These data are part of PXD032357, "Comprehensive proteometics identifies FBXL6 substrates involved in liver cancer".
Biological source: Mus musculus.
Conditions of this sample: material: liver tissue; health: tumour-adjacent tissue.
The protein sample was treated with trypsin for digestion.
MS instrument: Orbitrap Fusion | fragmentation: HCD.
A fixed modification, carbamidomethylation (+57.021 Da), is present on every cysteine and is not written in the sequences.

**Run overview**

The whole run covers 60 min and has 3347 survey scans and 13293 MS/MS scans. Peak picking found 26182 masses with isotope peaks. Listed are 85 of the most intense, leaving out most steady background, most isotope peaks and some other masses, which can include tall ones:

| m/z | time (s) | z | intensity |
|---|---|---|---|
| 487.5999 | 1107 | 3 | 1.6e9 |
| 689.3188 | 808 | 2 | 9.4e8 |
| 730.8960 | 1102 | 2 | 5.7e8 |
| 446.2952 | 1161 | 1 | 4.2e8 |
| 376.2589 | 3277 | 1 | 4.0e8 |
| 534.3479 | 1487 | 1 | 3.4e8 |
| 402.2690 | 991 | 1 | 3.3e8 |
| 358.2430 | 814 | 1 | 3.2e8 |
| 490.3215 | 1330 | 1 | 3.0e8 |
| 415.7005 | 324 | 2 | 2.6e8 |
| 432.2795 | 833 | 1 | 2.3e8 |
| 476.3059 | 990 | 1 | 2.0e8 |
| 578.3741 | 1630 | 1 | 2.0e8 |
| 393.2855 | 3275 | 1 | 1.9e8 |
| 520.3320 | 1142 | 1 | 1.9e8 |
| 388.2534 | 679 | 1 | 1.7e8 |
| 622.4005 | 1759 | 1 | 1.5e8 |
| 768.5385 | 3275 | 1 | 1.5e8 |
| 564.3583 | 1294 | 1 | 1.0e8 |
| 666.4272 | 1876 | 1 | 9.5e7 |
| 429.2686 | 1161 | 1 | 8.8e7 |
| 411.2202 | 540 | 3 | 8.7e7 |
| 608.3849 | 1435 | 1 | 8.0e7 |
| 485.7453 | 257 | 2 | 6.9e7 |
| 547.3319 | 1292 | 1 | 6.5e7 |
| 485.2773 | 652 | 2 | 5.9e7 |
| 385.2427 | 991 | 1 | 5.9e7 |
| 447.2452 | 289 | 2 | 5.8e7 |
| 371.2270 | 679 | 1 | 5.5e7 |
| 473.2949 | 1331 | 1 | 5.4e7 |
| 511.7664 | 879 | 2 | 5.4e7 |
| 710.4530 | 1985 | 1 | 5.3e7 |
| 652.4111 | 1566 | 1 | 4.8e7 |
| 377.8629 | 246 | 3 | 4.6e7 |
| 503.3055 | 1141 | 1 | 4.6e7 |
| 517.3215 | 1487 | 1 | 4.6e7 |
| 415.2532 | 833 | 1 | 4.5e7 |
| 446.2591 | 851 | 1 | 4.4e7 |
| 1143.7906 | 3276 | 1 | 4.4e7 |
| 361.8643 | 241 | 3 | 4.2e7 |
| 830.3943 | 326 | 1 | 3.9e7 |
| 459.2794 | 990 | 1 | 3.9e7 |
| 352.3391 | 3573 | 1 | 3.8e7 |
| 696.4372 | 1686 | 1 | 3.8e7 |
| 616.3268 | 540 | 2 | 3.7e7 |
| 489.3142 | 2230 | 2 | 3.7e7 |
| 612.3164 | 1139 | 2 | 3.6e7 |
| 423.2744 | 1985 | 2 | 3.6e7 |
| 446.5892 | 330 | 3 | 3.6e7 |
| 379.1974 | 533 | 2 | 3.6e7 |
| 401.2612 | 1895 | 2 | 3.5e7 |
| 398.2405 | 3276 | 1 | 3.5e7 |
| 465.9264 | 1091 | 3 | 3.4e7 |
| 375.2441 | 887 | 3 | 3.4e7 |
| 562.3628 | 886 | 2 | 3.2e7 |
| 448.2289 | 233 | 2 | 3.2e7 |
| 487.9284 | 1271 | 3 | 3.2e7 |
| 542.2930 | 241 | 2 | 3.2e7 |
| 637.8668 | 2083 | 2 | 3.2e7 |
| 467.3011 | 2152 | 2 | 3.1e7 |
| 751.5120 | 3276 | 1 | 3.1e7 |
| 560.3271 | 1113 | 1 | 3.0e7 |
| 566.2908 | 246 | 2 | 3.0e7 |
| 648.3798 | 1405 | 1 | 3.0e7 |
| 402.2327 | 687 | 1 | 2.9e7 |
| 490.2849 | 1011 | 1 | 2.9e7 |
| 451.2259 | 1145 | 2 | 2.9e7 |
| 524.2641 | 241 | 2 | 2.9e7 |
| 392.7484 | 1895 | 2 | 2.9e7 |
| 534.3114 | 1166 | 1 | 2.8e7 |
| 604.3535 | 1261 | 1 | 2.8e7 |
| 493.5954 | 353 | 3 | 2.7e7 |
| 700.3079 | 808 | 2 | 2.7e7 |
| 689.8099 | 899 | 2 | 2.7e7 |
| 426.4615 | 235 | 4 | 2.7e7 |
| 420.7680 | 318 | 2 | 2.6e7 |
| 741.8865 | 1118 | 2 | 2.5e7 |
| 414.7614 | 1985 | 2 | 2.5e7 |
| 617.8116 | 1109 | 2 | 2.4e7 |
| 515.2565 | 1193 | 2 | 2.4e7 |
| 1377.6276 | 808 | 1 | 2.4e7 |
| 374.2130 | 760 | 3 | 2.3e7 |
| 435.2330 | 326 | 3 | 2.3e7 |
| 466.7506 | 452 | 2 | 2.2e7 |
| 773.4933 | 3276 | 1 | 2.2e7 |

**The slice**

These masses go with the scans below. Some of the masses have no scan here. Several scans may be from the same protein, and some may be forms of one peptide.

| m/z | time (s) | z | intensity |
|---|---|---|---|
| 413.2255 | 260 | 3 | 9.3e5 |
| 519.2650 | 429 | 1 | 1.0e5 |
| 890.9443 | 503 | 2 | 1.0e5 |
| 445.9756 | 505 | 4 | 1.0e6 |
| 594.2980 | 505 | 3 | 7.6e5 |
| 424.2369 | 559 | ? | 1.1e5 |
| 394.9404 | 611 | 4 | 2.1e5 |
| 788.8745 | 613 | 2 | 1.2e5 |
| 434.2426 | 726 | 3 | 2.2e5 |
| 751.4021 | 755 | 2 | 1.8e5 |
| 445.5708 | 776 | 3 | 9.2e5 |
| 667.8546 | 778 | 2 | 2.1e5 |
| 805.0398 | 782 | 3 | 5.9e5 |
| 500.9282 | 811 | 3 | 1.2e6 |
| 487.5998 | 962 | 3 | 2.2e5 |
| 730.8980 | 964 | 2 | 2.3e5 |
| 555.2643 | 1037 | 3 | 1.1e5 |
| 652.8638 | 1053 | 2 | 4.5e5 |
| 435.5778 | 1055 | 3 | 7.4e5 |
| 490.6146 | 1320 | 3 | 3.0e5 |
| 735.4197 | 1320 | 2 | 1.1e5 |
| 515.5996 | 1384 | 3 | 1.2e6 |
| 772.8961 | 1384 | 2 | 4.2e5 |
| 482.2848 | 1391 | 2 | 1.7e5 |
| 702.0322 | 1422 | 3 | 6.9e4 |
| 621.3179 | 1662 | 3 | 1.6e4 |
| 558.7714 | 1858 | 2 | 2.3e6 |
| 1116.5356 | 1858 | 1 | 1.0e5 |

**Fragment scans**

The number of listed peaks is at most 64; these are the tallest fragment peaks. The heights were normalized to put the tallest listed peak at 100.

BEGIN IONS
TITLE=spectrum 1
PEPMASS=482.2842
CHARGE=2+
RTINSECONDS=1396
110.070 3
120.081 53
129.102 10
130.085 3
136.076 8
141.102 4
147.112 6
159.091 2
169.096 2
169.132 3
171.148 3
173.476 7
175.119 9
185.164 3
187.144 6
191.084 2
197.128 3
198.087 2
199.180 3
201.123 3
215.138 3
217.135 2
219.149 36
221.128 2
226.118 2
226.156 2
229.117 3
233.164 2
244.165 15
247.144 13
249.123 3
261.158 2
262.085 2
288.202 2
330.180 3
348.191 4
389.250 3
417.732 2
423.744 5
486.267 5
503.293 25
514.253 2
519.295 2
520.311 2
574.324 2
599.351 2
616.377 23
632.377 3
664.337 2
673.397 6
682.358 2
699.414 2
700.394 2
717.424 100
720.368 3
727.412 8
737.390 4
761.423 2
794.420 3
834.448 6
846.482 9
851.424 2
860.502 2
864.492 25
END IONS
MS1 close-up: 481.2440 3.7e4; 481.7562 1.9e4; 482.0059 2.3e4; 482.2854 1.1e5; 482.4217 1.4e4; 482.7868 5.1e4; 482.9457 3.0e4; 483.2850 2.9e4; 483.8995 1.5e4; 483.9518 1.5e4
Assignment: VFTINTLR
Certainty: very high
Source protein: a variant or close relative of Cytochrome P450 2C40 (Cyp2c40, P56657)
Fragment matches: y1 +R at 175.119; y2 +L at 288.202; y3 +T at 389.250; y4 +N at 503.293; y5 +I at 616.377; y6 +T at 717.424; y7 +F at 864.492; b2 +VF at 247.144; b3 +T at 348.191; y4-NH3 at 486.267; y5-NH3 at 599.351; y6-H2O at 699.414; y6-NH3 at 700.394; y7-H2O at 846.482; y7-H2O++ at 423.744; b3-H2O at 330.180; a2 at 219.149; int. TI-CO at 187.144; int. TI-H2O at 197.128; int. TI at 215.138; int. FT-CO at 221.128; int. FT at 249.123; imm F at 120.081

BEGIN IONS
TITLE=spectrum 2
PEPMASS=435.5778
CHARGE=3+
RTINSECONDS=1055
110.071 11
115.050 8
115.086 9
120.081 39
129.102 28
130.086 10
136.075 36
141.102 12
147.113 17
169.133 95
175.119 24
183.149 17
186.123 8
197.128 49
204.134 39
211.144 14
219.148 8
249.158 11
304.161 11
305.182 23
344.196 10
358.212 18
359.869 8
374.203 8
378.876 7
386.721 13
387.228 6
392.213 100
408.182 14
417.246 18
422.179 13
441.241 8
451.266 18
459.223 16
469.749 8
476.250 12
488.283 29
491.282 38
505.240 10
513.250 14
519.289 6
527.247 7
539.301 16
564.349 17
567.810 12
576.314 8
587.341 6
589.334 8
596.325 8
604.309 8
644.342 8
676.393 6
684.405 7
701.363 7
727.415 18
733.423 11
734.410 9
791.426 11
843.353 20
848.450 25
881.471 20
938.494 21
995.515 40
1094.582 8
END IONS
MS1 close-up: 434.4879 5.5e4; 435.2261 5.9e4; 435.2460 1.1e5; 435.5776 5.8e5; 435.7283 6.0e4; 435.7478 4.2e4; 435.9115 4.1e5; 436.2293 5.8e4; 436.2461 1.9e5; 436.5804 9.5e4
Assignment: IPVFDK[GG]VSTGK
Certainty: very high
Source protein: Cytochrome P450 2C40 (Cyp2c40, P56657)
Fragment matches: y1 +K at 147.113; y2 +G at 204.134; y3 +T at 305.182; y4 +S at 392.213; y5 +V at 491.282; y6 +K[GG] at 733.423; y7 +D at 848.450; y8 +F at 995.515; y9 +V at 1094.582; y10++ +P at 596.325; b2 +IP at 211.144; y1-H2O at 129.102; y1-NH3 at 130.086; y2-H2O at 186.123; y4-H2O at 374.203; y6-H2O++ at 358.212; a2 at 183.149; int. PVF at 344.196; int. PVFD at 459.223; int. FDK[GG] at 505.240; int. VFDK[GG] at 604.309; int. PVFDK[GG] at 701.363; imm F at 120.081

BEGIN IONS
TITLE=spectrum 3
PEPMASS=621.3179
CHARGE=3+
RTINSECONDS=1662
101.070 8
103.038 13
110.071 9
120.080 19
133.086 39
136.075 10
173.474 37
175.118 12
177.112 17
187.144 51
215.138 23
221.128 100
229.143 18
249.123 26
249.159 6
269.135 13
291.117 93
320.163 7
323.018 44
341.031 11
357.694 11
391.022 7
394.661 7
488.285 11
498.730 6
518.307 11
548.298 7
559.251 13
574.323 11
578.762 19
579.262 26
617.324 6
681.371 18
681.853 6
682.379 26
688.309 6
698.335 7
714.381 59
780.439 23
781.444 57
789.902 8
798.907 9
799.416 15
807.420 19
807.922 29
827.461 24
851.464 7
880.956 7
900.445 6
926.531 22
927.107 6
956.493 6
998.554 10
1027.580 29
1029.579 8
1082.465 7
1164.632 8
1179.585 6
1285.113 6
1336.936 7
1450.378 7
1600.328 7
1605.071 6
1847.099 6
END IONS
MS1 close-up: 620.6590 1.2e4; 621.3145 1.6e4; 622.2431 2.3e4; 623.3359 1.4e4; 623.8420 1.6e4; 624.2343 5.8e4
Assignment: TFAYTNHTVLPEALER
Certainty: very high
Source protein: Glycogen phosphorylase, liver form (Pygl, Q9ET01)
Fragment matches: y1 +R at 175.118; y4 +ALE at 488.285; y5 +E at 617.324; y6 +P at 714.381; y6++ at 357.694; y7 +L at 827.461; y8 +V at 926.531; y9 +T at 1027.580; y10 +H at 1164.632; y14++ at 807.420; y15++ +F at 880.956; b2 +TF at 249.123; b3 +A at 320.163; y12-H2O++ at 681.371; y12-NH3++ at 681.853; y14-NH3++ at 798.907; a2 at 221.128; imm H at 110.071; imm F at 120.080; imm Y at 136.075; y14-NH3++ iso1 at 799.416; y14++ iso1 at 807.922

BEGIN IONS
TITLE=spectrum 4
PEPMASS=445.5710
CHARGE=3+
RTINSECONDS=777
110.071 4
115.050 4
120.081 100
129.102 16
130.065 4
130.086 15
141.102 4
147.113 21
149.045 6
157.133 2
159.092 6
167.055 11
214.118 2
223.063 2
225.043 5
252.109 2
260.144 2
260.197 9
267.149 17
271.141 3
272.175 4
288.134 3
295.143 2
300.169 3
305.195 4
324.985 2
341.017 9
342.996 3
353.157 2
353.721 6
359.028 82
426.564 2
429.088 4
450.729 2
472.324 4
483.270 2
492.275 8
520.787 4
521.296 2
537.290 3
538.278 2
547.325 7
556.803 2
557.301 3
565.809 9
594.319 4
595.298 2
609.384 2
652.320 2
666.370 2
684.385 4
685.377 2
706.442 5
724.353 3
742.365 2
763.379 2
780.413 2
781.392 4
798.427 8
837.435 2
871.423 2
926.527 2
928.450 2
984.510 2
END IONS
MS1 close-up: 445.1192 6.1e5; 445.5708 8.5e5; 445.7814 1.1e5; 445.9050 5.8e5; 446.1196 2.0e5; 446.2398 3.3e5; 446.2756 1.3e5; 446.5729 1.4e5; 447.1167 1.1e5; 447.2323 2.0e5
Assignment: FFK[GG]NHTWIK
Certainty: very high
Source protein: a variant or close relative of Cytochrome P450 2C40 (Cyp2c40, P56657)
Fragment matches: y1 +K at 147.113; y2 +I at 260.197; y4 +TW at 547.325; y5 +H at 684.385; y6 +N at 798.427; y7++ +K[GG] at 520.787; y8++ +F at 594.319; b2 +FF at 295.143; y1-H2O at 129.102; y1-NH3 at 130.086; y5-H2O at 666.370; y6-H2O at 780.413; y6-NH3 at 781.392; b3-H2O++ at 260.144; b6-H2O at 871.423; a2 at 267.149; int. NH at 252.109; int. WI-CO at 272.175; int. TW at 288.134; int. WI at 300.169; int. NHT at 353.157; int. HTWI at 538.278; int. K[GG]NHT at 595.298; imm H at 110.071; imm F at 120.081; imm W at 159.092

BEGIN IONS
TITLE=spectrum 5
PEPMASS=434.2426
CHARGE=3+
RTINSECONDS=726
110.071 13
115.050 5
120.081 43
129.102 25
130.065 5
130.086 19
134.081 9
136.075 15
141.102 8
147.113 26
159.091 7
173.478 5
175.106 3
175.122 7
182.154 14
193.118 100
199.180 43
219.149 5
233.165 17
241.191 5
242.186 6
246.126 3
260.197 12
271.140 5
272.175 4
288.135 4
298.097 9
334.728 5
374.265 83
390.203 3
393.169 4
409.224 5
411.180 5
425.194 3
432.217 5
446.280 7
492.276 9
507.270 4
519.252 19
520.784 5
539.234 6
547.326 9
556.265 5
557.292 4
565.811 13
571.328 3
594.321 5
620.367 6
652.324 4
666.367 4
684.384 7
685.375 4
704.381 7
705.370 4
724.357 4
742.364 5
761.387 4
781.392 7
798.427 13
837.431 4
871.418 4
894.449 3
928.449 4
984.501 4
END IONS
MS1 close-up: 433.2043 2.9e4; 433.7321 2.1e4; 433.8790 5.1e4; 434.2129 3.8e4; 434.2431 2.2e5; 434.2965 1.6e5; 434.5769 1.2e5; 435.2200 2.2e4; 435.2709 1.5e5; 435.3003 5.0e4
Assignment: LFK[GG]NHTWIK
Certainty: very high
Source protein: Cytochrome P450 2C40 (Cyp2c40, P56657)
Fragment matches: y1 +K at 147.113; y2 +I at 260.197; y3 +W at 446.280; y4 +T at 547.326; y5 +H at 684.384; y6 +N at 798.427; y7++ +K[GG] at 520.784; y8++ +F at 594.321; y1-H2O at 129.102; y1-NH3 at 130.086; y2-H2O at 242.186; y5-H2O at 666.367; y6-NH3 at 781.392; b6-H2O at 837.431; a2 at 233.165; int. HTW at 425.194; int. NHTW at 539.234; imm H at 110.071; imm F at 120.081; imm W at 159.091

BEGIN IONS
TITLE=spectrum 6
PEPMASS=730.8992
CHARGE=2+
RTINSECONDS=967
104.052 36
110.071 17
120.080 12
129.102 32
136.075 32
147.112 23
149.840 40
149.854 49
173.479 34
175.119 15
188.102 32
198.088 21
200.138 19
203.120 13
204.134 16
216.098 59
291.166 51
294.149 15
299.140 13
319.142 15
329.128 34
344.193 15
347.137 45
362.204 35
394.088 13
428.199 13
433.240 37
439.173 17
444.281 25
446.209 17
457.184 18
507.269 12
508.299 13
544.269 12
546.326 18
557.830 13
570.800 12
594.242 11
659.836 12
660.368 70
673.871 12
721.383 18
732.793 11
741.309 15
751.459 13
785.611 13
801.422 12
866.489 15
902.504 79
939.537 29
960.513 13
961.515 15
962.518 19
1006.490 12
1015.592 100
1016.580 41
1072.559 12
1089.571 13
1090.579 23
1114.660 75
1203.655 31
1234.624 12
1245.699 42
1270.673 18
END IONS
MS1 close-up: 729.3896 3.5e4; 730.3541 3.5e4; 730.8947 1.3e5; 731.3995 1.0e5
Assignment: NTMVLK[GG]NIAASGK
Certainty: very high
Source protein: Glycogen phosphorylase, liver form (Pygl, Q9ET01)
Fragment matches: y1 +K at 147.112; y2 +G at 204.134; y3 +S at 291.166; y4 +A at 362.204; y5 +A at 433.240; y6 +I at 546.326; y7 +N at 660.368; y8 +K[GG] at 902.504; y9 +L at 1015.592; y9++ at 508.299; y10 +V at 1114.660; y10++ at 557.830; y11 +M at 1245.699; y12++ +T at 673.871; b2 +NT at 216.098; b3 +M at 347.137; b4 +V at 446.209; b6 +LK[GG] at 801.422; y1-H2O at 129.102; y4-H2O at 344.193; b2-H2O at 198.088; b3-H2O at 329.128; b4-H2O at 428.199; a2 at 188.102; a3 at 319.142; imm M at 104.052

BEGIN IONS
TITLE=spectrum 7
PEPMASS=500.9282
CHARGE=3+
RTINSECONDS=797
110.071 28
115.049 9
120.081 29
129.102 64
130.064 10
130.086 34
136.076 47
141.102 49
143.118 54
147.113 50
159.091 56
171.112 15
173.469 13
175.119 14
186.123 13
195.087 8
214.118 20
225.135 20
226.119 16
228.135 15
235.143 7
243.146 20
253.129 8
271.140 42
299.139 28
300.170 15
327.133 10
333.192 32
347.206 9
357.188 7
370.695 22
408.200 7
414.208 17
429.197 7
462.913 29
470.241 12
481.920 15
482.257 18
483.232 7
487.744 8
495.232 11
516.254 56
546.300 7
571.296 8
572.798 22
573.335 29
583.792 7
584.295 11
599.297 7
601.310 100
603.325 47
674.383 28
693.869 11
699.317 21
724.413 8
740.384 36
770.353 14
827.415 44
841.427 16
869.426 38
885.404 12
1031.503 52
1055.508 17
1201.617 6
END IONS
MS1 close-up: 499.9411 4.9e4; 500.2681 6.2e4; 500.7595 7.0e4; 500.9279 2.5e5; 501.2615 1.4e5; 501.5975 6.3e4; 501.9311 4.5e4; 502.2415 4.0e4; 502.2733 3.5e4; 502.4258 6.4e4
Assignment: GK[GG]GIGFSHGNVWK
Certainty: very high
Source protein: Cytochrome P450 2C40 (Cyp2c40, P56657)
Fragment matches: y1 +K at 147.113; y2 +W at 333.192; y4 +NV at 546.300; y5 +G at 603.325; y6 +H at 740.384; y6++ at 370.695; y7 +S at 827.415; y7++ at 414.208; y8++ +F at 487.744; y9 +G at 1031.503; y9++ at 516.254; y10++ +I at 572.798; y11 +G at 1201.617; y11++ at 601.310; y12+++ +K[GG] at 481.920; b2 +GK[GG] at 300.170; b3 +G at 357.188; y1-H2O at 129.102; y1-NH3 at 130.086; int. GI-CO at 143.118; int. GI at 171.112; int. NV-CO at 186.123; int. HG at 195.087; int. NV at 214.118; int. GIG at 228.135; int. GNV at 271.140; int. HGNV at 408.200; imm H at 110.071; imm F at 120.081; imm W at 159.091; y12+++ iso1 at 482.257

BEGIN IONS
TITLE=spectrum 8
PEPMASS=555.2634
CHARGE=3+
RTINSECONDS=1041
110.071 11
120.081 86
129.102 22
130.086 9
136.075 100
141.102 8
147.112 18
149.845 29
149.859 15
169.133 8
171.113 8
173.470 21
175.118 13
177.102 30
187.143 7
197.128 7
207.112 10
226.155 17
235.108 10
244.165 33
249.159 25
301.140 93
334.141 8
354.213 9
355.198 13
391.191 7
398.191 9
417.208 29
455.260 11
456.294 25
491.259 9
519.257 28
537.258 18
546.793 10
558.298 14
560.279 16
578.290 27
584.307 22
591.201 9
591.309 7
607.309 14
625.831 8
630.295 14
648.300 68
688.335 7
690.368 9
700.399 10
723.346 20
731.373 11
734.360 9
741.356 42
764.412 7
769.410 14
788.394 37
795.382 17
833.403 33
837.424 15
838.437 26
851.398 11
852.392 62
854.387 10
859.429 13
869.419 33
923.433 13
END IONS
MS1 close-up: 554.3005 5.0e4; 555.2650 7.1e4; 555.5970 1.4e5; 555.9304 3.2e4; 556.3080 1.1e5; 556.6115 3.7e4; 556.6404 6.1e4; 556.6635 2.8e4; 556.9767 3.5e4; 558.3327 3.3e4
Assignment: K[GG]TFSYAGFEM[Oxidation]QPK
Certainty: very high
Source protein: T-complex protein 1 subunit eta (Cct7, P80313)
Fragment matches: y1 +K at 147.112; y2 +P at 244.165; y4 +M[Oxidation]Q at 519.257; y5 +E at 648.300; y6 +F at 795.382; y6++ at 398.191; y7 +G at 852.392; y8 +A at 923.433; b3 +K[GG]TF at 491.259; b4 +S at 578.290; b5 +Y at 741.356; b7 +AG at 869.419; y1-H2O at 129.102; y1-NH3 at 130.086; y2-H2O at 226.155; y3-H2O at 354.213; y3-NH3 at 355.198; y4-CH4SO at 455.260; y5-CH4SO at 584.307; y5-H2O at 630.295; y6-CH4SO at 731.373; y7-CH4SO at 788.394; y8-CH4SO at 859.429; b4-H2O at 560.279; b5-H2O at 723.346; b7-H2O at 851.398; int. FS-CO at 207.112; int. FS at 235.108; int. GFE at 334.141; imm F at 120.081; imm Y at 136.075

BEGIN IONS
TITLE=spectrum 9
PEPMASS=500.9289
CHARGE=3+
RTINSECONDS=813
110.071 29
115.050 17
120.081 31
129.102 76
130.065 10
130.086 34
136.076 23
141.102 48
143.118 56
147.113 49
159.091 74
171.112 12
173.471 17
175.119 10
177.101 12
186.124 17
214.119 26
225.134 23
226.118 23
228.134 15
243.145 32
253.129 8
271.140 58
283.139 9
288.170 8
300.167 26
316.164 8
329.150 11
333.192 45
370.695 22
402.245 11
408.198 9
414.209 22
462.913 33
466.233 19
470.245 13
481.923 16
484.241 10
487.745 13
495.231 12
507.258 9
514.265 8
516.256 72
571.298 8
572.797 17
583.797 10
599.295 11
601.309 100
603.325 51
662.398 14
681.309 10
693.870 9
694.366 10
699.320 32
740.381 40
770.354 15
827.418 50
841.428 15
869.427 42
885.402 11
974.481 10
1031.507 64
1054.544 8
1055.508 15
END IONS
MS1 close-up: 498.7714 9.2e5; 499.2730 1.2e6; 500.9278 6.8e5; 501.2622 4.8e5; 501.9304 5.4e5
Same precursor as scan 7 and at about the same time. The peaks in common include that scan's y7, y7++, y8++, y9, y9++, y10++, y11++ and y12+++.
Assignment: GK[GG]GIGFSHGNVWK
Certainty: very high
Source protein: Cytochrome P450 2C40 (Cyp2c40, P56657)
Fragment matches: y1 +K at 147.113; y2 +W at 333.192; y5 +GNV at 603.325; y6 +H at 740.381; y6++ at 370.695; y7 +S at 827.418; y7++ at 414.209; y8 +F at 974.481; y8++ at 487.745; y9 +G at 1031.507; y9++ at 516.256; y10++ +I at 572.797; y11++ +G at 601.309; y12+++ +K[GG] at 481.923; b2 +GK[GG] at 300.167; y1-H2O at 129.102; y1-NH3 at 130.086; y2-NH3 at 316.164; b2-NH3 at 283.139; int. GI-CO at 143.118; int. GI at 171.112; int. NV-CO at 186.124; int. NV at 214.119; int. GIG at 228.134; int. GNV at 271.140; int. HGNV at 408.198; imm H at 110.071; imm F at 120.081; imm W at 159.091

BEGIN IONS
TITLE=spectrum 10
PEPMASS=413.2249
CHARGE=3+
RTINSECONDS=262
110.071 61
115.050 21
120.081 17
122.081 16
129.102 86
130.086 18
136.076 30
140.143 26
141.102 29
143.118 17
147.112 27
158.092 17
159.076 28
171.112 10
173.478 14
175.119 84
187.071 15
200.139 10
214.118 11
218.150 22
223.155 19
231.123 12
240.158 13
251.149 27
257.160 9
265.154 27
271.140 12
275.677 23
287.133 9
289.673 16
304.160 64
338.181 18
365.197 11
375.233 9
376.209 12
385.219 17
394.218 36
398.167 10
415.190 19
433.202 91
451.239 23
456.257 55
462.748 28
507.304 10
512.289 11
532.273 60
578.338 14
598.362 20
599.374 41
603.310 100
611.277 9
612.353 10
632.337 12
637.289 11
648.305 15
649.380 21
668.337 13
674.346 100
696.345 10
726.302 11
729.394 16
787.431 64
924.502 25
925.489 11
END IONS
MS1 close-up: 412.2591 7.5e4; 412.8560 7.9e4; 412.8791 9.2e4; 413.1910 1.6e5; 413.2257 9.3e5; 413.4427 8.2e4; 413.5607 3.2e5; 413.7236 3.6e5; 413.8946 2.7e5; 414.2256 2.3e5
Assignment: AK[GG]HLAAVEER
Certainty: very high
Source protein: SWI/SNF complex subunit SMARCC1 (Smarcc1, P97496) (or a close relative)
Fragment matches: y1 +R at 175.119; y2 +E at 304.160; y3 +E at 433.202; y4 +V at 532.273; y5 +A at 603.310; y6 +A at 674.346; y7 +L at 787.431; y7++ at 394.218; y8++ +H at 462.748; b3 +AK[GG]H at 451.239; y1-NH3 at 158.092; y2-NH3 at 287.133; y3-H2O at 415.190; int. AV-CO at 143.118; int. AV at 171.112; int. HL-CO at 223.155; int. HL at 251.149; imm H at 110.071

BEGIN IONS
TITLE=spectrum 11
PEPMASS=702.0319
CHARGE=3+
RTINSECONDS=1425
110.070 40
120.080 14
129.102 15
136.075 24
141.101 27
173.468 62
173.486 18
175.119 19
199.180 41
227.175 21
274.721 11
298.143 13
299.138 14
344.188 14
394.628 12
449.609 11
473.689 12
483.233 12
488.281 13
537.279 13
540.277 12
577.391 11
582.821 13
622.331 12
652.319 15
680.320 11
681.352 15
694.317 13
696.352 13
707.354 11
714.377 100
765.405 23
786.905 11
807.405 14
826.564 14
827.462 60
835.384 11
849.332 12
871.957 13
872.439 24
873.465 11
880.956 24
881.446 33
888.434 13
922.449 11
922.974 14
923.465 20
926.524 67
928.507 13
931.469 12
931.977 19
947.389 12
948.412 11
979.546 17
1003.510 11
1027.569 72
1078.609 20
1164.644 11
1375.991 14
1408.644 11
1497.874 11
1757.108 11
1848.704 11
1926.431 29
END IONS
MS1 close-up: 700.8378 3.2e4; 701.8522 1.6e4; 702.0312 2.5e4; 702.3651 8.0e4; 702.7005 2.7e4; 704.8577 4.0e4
Relative to scan 3, this peptide measures about 242.14 Da heavier. The peaks in common include scan 3's y4, y6, y7, y8, y9, y10, y14++ and y15++.
Assignment: K[GG]TFAYTNHTVLPEALER
Certainty: very high
Source protein: Glycogen phosphorylase, liver form (Pygl, Q9ET01)
Fragment matches: y1 +R at 175.119; y4 +ALE at 488.281; y6 +PE at 714.377; y7 +L at 827.462; y8 +V at 926.524; y9 +T at 1027.569; y10 +H at 1164.644; y10++ at 582.821; y14++ at 807.405; y15++ +F at 880.956; y16++ +T at 931.469; b2 +K[GG]T at 344.188; y12-H2O++ at 681.352; y15-H2O++ at 871.957; y15-NH3++ at 872.439; y16-NH3++ at 922.974; b5-H2O at 707.354; b7-H2O at 922.449; precursor-NH3+++ at 696.352; imm H at 110.070; imm F at 120.080; imm Y at 136.075; y16++ iso1 at 931.977

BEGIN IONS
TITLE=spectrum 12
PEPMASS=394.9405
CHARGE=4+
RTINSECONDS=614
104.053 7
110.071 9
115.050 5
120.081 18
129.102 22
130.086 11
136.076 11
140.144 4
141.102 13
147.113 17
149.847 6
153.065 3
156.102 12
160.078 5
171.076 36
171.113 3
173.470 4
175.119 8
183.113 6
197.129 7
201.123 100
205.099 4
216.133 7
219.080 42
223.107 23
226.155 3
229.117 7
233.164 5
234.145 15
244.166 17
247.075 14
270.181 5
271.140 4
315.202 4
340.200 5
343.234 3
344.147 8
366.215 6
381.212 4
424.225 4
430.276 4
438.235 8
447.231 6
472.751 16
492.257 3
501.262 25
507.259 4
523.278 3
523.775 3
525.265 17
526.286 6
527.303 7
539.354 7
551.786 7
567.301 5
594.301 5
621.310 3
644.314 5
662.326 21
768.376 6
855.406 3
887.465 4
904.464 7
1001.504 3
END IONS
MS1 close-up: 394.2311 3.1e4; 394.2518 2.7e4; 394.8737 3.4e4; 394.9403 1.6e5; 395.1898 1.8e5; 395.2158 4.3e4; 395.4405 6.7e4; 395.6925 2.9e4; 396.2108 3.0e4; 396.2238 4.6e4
Assignment: DIDMTPK[GG]HSGFSK
Certainty: very high
Source protein: Cytochrome P450 2C40 (Cyp2c40, P56657)
Fragment matches: y1 +K at 147.113; y2 +S at 234.145; y3 +F at 381.212; y4 +G at 438.235; y5 +S at 525.265; y6 +H at 662.326; y7 +K[GG] at 904.464; y8++ +P at 501.262; y9++ +T at 551.786; b2 +DI at 229.117; b3 +D at 344.147; y1-H2O at 129.102; y1-NH3 at 130.086; y2-H2O at 216.133; y5-H2O at 507.259; y6-H2O at 644.314; y8-H2O++ at 492.257; a2 at 201.123; int. GF at 205.099; int. DM-CO at 219.080; int. DM at 247.075; int. PK[GG] at 340.200; int. PK[GG]HSG at 621.310; int. PK[GG]HSGF at 768.376; imm M at 104.053; imm H at 110.071; imm F at 120.081

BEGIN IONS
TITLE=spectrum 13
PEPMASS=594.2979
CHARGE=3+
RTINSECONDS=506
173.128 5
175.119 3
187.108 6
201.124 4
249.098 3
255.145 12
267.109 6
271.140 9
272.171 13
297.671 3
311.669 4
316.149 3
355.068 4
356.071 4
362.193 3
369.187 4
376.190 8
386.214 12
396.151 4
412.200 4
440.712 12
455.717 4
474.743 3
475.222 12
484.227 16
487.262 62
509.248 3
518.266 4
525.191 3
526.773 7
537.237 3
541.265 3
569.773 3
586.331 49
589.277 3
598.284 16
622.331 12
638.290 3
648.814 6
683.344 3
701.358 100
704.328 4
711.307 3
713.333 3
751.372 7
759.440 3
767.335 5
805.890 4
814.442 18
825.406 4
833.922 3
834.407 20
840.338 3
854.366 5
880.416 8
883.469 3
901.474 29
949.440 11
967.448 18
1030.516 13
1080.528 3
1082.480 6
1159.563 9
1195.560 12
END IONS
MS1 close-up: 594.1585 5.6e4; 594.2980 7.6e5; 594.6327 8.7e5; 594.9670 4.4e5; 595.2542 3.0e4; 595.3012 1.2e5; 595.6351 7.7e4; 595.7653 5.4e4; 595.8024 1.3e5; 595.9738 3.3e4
Assignment: IK[GG]EHEESLDVTNPR
Certainty: very high
Source protein: Cytochrome P450 2C40 (Cyp2c40, P56657)
Fragment matches: y1 +R at 175.119; y2 +P at 272.171; y3 +N at 386.214; y4 +T at 487.262; y5 +V at 586.331; y6 +D at 701.358; y7 +L at 814.442; y8 +S at 901.474; y9 +E at 1030.516; y10 +E at 1159.563; y11++ +H at 648.814; y12++ +E at 713.333; y13++ +K[GG] at 834.407; b4 at 622.331; b4++ at 311.669; b5 +E at 751.372; b5++ at 376.190; b6 +E at 880.416; b6++ at 440.712; b7 +S at 967.448; b7++ at 484.227; b8 +L at 1080.528; b9 +D at 1195.560; b9++ at 598.284; y2-NH3 at 255.145; y3-NH3 at 369.187; y6-H2O at 683.344; y8-H2O at 883.469; y12-H2O++ at 704.328; b7-H2O at 949.440; b7-H2O++ at 475.222; b9-H2O++ at 589.277; int. SL-CO at 173.128; int. SL at 201.124; int. EH-H2O at 249.098; int. EH at 267.109; int. SLD at 316.149; int. EHE at 396.151; int. K[GG]EH at 509.248; int. EHEE at 525.191; int. K[GG]EHE at 638.290

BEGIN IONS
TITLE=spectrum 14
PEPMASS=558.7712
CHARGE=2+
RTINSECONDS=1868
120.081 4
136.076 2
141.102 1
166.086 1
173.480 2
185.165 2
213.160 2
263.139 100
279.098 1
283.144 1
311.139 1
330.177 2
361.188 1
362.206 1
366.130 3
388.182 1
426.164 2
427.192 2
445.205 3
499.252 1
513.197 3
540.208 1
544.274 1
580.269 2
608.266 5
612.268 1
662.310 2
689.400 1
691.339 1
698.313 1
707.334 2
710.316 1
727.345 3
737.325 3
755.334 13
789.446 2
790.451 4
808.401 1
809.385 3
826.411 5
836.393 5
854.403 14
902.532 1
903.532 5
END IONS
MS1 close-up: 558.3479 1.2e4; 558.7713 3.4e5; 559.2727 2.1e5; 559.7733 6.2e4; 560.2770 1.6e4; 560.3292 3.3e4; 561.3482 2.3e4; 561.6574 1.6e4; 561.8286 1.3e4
Assignment: K[GG]SDYFVPF
Certainty: very high
Source protein: Cytochrome P450 2C40 (Cyp2c40, P56657)
Fragment matches: y1 +F at 166.086; y2 +P at 263.139; y3 +V at 362.206; b2 +K[GG]S at 330.177; b3 +D at 445.205; b4 +Y at 608.266; b5 +F at 755.334; b6 +V at 854.403; b3-H2O at 427.192; b5-H2O at 737.325; b6-H2O at 836.393; a4 at 580.269; a5 at 727.345; a6 at 826.411; int. DY at 279.098; int. YF-CO at 283.144; int. YF at 311.139; int. SDY at 366.130; int. DYF at 426.164; int. SDYF at 513.197; imm F at 120.081; imm Y at 136.076

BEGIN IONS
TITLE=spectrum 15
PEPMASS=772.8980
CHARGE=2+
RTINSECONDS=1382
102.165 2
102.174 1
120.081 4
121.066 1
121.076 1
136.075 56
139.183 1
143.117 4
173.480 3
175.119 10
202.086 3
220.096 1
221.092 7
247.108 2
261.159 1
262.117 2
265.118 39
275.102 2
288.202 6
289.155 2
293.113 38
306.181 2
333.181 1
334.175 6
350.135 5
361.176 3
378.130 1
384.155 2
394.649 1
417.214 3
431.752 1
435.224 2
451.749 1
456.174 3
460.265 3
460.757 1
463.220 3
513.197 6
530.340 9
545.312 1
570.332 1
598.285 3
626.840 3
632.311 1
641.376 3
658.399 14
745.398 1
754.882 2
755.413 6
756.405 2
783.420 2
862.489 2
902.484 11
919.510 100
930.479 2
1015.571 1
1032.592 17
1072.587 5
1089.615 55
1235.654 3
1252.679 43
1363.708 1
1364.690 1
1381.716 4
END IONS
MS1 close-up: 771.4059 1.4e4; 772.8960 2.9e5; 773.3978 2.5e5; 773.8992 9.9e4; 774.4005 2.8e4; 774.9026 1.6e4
Assignment: YEYGIFNQK[GG]IR
Certainty: very high
Source protein: Glycogen phosphorylase, liver form (Pygl, Q9ET01)
Fragment matches: y1 +R at 175.119; y2 +I at 288.202; y3 +K[GG] at 530.340; y4 +Q at 658.399; y6 +FN at 919.510; y7 +I at 1032.592; y8 +G at 1089.615; y8++ at 545.312; y9 +Y at 1252.679; y9++ at 626.840; y10 +E at 1381.716; b2 +YE at 293.113; b3 +Y at 456.174; b4 +G at 513.197; y4-NH3 at 641.376; y5-NH3 at 755.413; y6-NH3 at 902.484; y6-NH3++ at 451.749; y7-NH3 at 1015.571; y8-NH3 at 1072.587; y9-NH3 at 1235.654; y10-H2O at 1363.708; y10-NH3 at 1364.690; b2-H2O at 275.102; a2 at 265.118; int. YG at 221.092; int. IF at 261.159; int. FN at 262.117; int. YGI at 334.175; int. EYG at 350.135; int. EYGI at 463.220; int. FNQK[GG] at 632.311; imm F at 120.081; imm Y at 136.075

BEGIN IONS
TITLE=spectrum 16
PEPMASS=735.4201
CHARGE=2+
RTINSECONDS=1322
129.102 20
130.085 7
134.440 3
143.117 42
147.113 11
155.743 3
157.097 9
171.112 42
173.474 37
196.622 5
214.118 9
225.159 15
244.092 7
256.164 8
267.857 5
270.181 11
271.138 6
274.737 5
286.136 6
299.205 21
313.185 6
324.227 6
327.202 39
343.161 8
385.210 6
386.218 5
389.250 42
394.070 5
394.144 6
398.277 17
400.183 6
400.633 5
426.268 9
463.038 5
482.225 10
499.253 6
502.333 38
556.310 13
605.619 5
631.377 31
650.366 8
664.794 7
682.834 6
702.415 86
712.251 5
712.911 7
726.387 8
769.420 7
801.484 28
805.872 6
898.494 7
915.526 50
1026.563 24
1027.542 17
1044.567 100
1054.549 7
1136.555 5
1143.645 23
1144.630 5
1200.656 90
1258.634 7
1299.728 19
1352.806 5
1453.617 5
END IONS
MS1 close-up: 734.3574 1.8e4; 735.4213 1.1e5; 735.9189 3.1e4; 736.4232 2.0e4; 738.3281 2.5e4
Assignment: GIVGVENVAELK[GG]K
Certainty: very high
Source protein: Glycogen phosphorylase, liver form (Pygl, Q9ET01)
Fragment matches: y1 +K at 147.113; y2 +K[GG] at 389.250; y3 +L at 502.333; y4 +E at 631.377; y5 +A at 702.415; y6 +V at 801.484; y7 +N at 915.526; y8 +E at 1044.567; y9 +V at 1143.645; y10 +G at 1200.656; y11 +V at 1299.728; y11++ at 650.366; b2 +GI at 171.112; b3 +V at 270.181; b4 +G at 327.202; b5 +V at 426.268; y1-H2O at 129.102; y1-NH3 at 130.085; y7-NH3 at 898.494; y8-H2O at 1026.563; y8-NH3 at 1027.542; a2 at 143.117; a4 at 299.205; a5 at 398.277; int. VG at 157.097; int. NV at 214.118; int. EN at 244.092; int. VGV at 256.164; int. VEN at 343.161; int. VGVE at 385.210; int. GVEN at 400.183; int. AELK[GG] at 556.310

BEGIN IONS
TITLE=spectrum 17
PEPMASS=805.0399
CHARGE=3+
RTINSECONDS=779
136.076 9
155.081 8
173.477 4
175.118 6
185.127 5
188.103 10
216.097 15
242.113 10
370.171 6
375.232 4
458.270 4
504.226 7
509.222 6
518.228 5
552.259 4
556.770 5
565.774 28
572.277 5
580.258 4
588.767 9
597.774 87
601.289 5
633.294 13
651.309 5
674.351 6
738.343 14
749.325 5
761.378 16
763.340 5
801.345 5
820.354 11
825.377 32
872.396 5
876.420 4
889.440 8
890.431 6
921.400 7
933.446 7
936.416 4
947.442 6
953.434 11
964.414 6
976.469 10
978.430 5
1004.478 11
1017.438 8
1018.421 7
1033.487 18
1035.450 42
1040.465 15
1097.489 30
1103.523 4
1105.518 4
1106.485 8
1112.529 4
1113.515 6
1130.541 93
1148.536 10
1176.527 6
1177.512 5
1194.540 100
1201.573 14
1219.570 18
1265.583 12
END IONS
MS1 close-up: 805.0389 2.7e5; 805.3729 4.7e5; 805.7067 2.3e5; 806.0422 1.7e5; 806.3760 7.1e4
Assignment: NTGGK[GG]GGDYALAPGSQSSEM[Oxidation]SLR
Certainty: very high
Source protein: H-2 class I histocompatibility antigen, D-B alpha chain (H2-D1, P01899) (or a close relative)
Fragment matches: y1 +R at 175.118; y3 +SL at 375.232; y5 +EM[Oxidation] at 651.309; y6 +S at 738.343; y7 +S at 825.377; y8 +Q at 953.434; y9 +S at 1040.465; y10 +G at 1097.489; y11 +P at 1194.540; y11++ at 597.774; y12 +A at 1265.583; y12++ at 633.294; b2 +NT at 216.097; b5 +GGK[GG] at 572.277; b8 +GGD at 801.345; b9 +Y at 964.414; b10 +A at 1035.450; b10++ at 518.228; b11 +L at 1148.536; b12 +A at 1219.570; y4-CH4SO at 458.270; y6-CH4SO at 674.351; y7-CH4SO at 761.378; y8-CH4SO at 889.440; y8-NH3 at 936.416; y9-CH4SO at 976.469; y11-CH4SO at 1130.541; y11-H2O at 1176.527; y11-NH3 at 1177.512; y11-CH4SO++ at 565.774; y11-H2O++ at 588.767; y12-CH4SO at 1201.573; y19-H2O++ at 1033.487; b10-H2O at 1017.438; b10-NH3 at 1018.421; b10-H2O++ at 509.222; b12-H2O++ at 601.289; a2 at 188.103; int. PG at 155.081; int. AL at 185.127; int. PGS at 242.113; int. PGSQ at 370.171; imm Y at 136.076

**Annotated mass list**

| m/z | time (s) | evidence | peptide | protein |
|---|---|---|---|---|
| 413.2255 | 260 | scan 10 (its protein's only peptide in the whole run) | AK[GG]HLAAVEER | Smarcc1 (or a close relative) (rests on one peptide) |
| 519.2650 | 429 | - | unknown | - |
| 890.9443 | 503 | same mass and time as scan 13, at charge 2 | IK[GG]EHEESLDVTNPR | Cyp2c40 |
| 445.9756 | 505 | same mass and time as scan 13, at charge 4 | IK[GG]EHEESLDVTNPR | Cyp2c40 |
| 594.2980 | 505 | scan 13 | IK[GG]EHEESLDVTNPR | Cyp2c40 |
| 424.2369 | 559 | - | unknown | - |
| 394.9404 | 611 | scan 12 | DIDMTPK[GG]HSGFSK | Cyp2c40 |
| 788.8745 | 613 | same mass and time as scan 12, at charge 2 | DIDMTPK[GG]HSGFSK | Cyp2c40 |
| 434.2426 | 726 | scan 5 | LFK[GG]NHTWIK | Cyp2c40 |
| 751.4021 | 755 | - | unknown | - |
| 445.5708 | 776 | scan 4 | FFK[GG]NHTWIK | a variant or close relative of Cyp2c40 |
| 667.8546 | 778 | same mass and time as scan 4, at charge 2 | FFK[GG]NHTWIK | a variant or close relative of Cyp2c40 |
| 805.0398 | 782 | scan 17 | NTGGK[GG]GGDYALAPGSQSSEM[Oxidation]SLR | H2-D1 (or a close relative) |
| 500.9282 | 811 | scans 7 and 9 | GK[GG]GIGFSHGNVWK | Cyp2c40 |
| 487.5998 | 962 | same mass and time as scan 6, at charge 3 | NTMVLK[GG]NIAASGK | Pygl |
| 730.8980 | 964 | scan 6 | NTMVLK[GG]NIAASGK | Pygl |
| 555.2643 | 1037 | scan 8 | K[GG]TFSYAGFEM[Oxidation]QPK | Cct7 |
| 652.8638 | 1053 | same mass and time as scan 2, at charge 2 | IPVFDK[GG]VSTGK | Cyp2c40 |
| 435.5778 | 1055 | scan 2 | IPVFDK[GG]VSTGK | Cyp2c40 |
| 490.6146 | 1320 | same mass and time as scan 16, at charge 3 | GIVGVENVAELK[GG]K | Pygl |
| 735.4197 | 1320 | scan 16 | GIVGVENVAELK[GG]K | Pygl |
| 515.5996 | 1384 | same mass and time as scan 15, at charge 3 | YEYGIFNQK[GG]IR | Pygl |
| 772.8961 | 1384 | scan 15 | YEYGIFNQK[GG]IR | Pygl |
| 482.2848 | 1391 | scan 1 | VFTINTLR | a variant or close relative of Cyp2c40 |
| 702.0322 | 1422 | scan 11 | K[GG]TFAYTNHTVLPEALER | Pygl |
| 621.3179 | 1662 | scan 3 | TFAYTNHTVLPEALER | Pygl |
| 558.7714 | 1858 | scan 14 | K[GG]SDYFVPF | Cyp2c40 |
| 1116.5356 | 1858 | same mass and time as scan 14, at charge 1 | K[GG]SDYFVPF | Cyp2c40 |

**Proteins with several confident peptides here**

- Scans 1, 2, 4, 5, 7, 9, 12, 13 and 14: 8 peptides of Cytochrome P450 2C40 (Cyp2c40, P56657) or of its close relatives.
- Scans 3, 6, 11, 15 and 16: 5 peptides of Glycogen phosphorylase, liver form (Pygl, Q9ET01). These scans cover residues 18-30, 162-172, 371-387 and 799-811 of its 850 residues.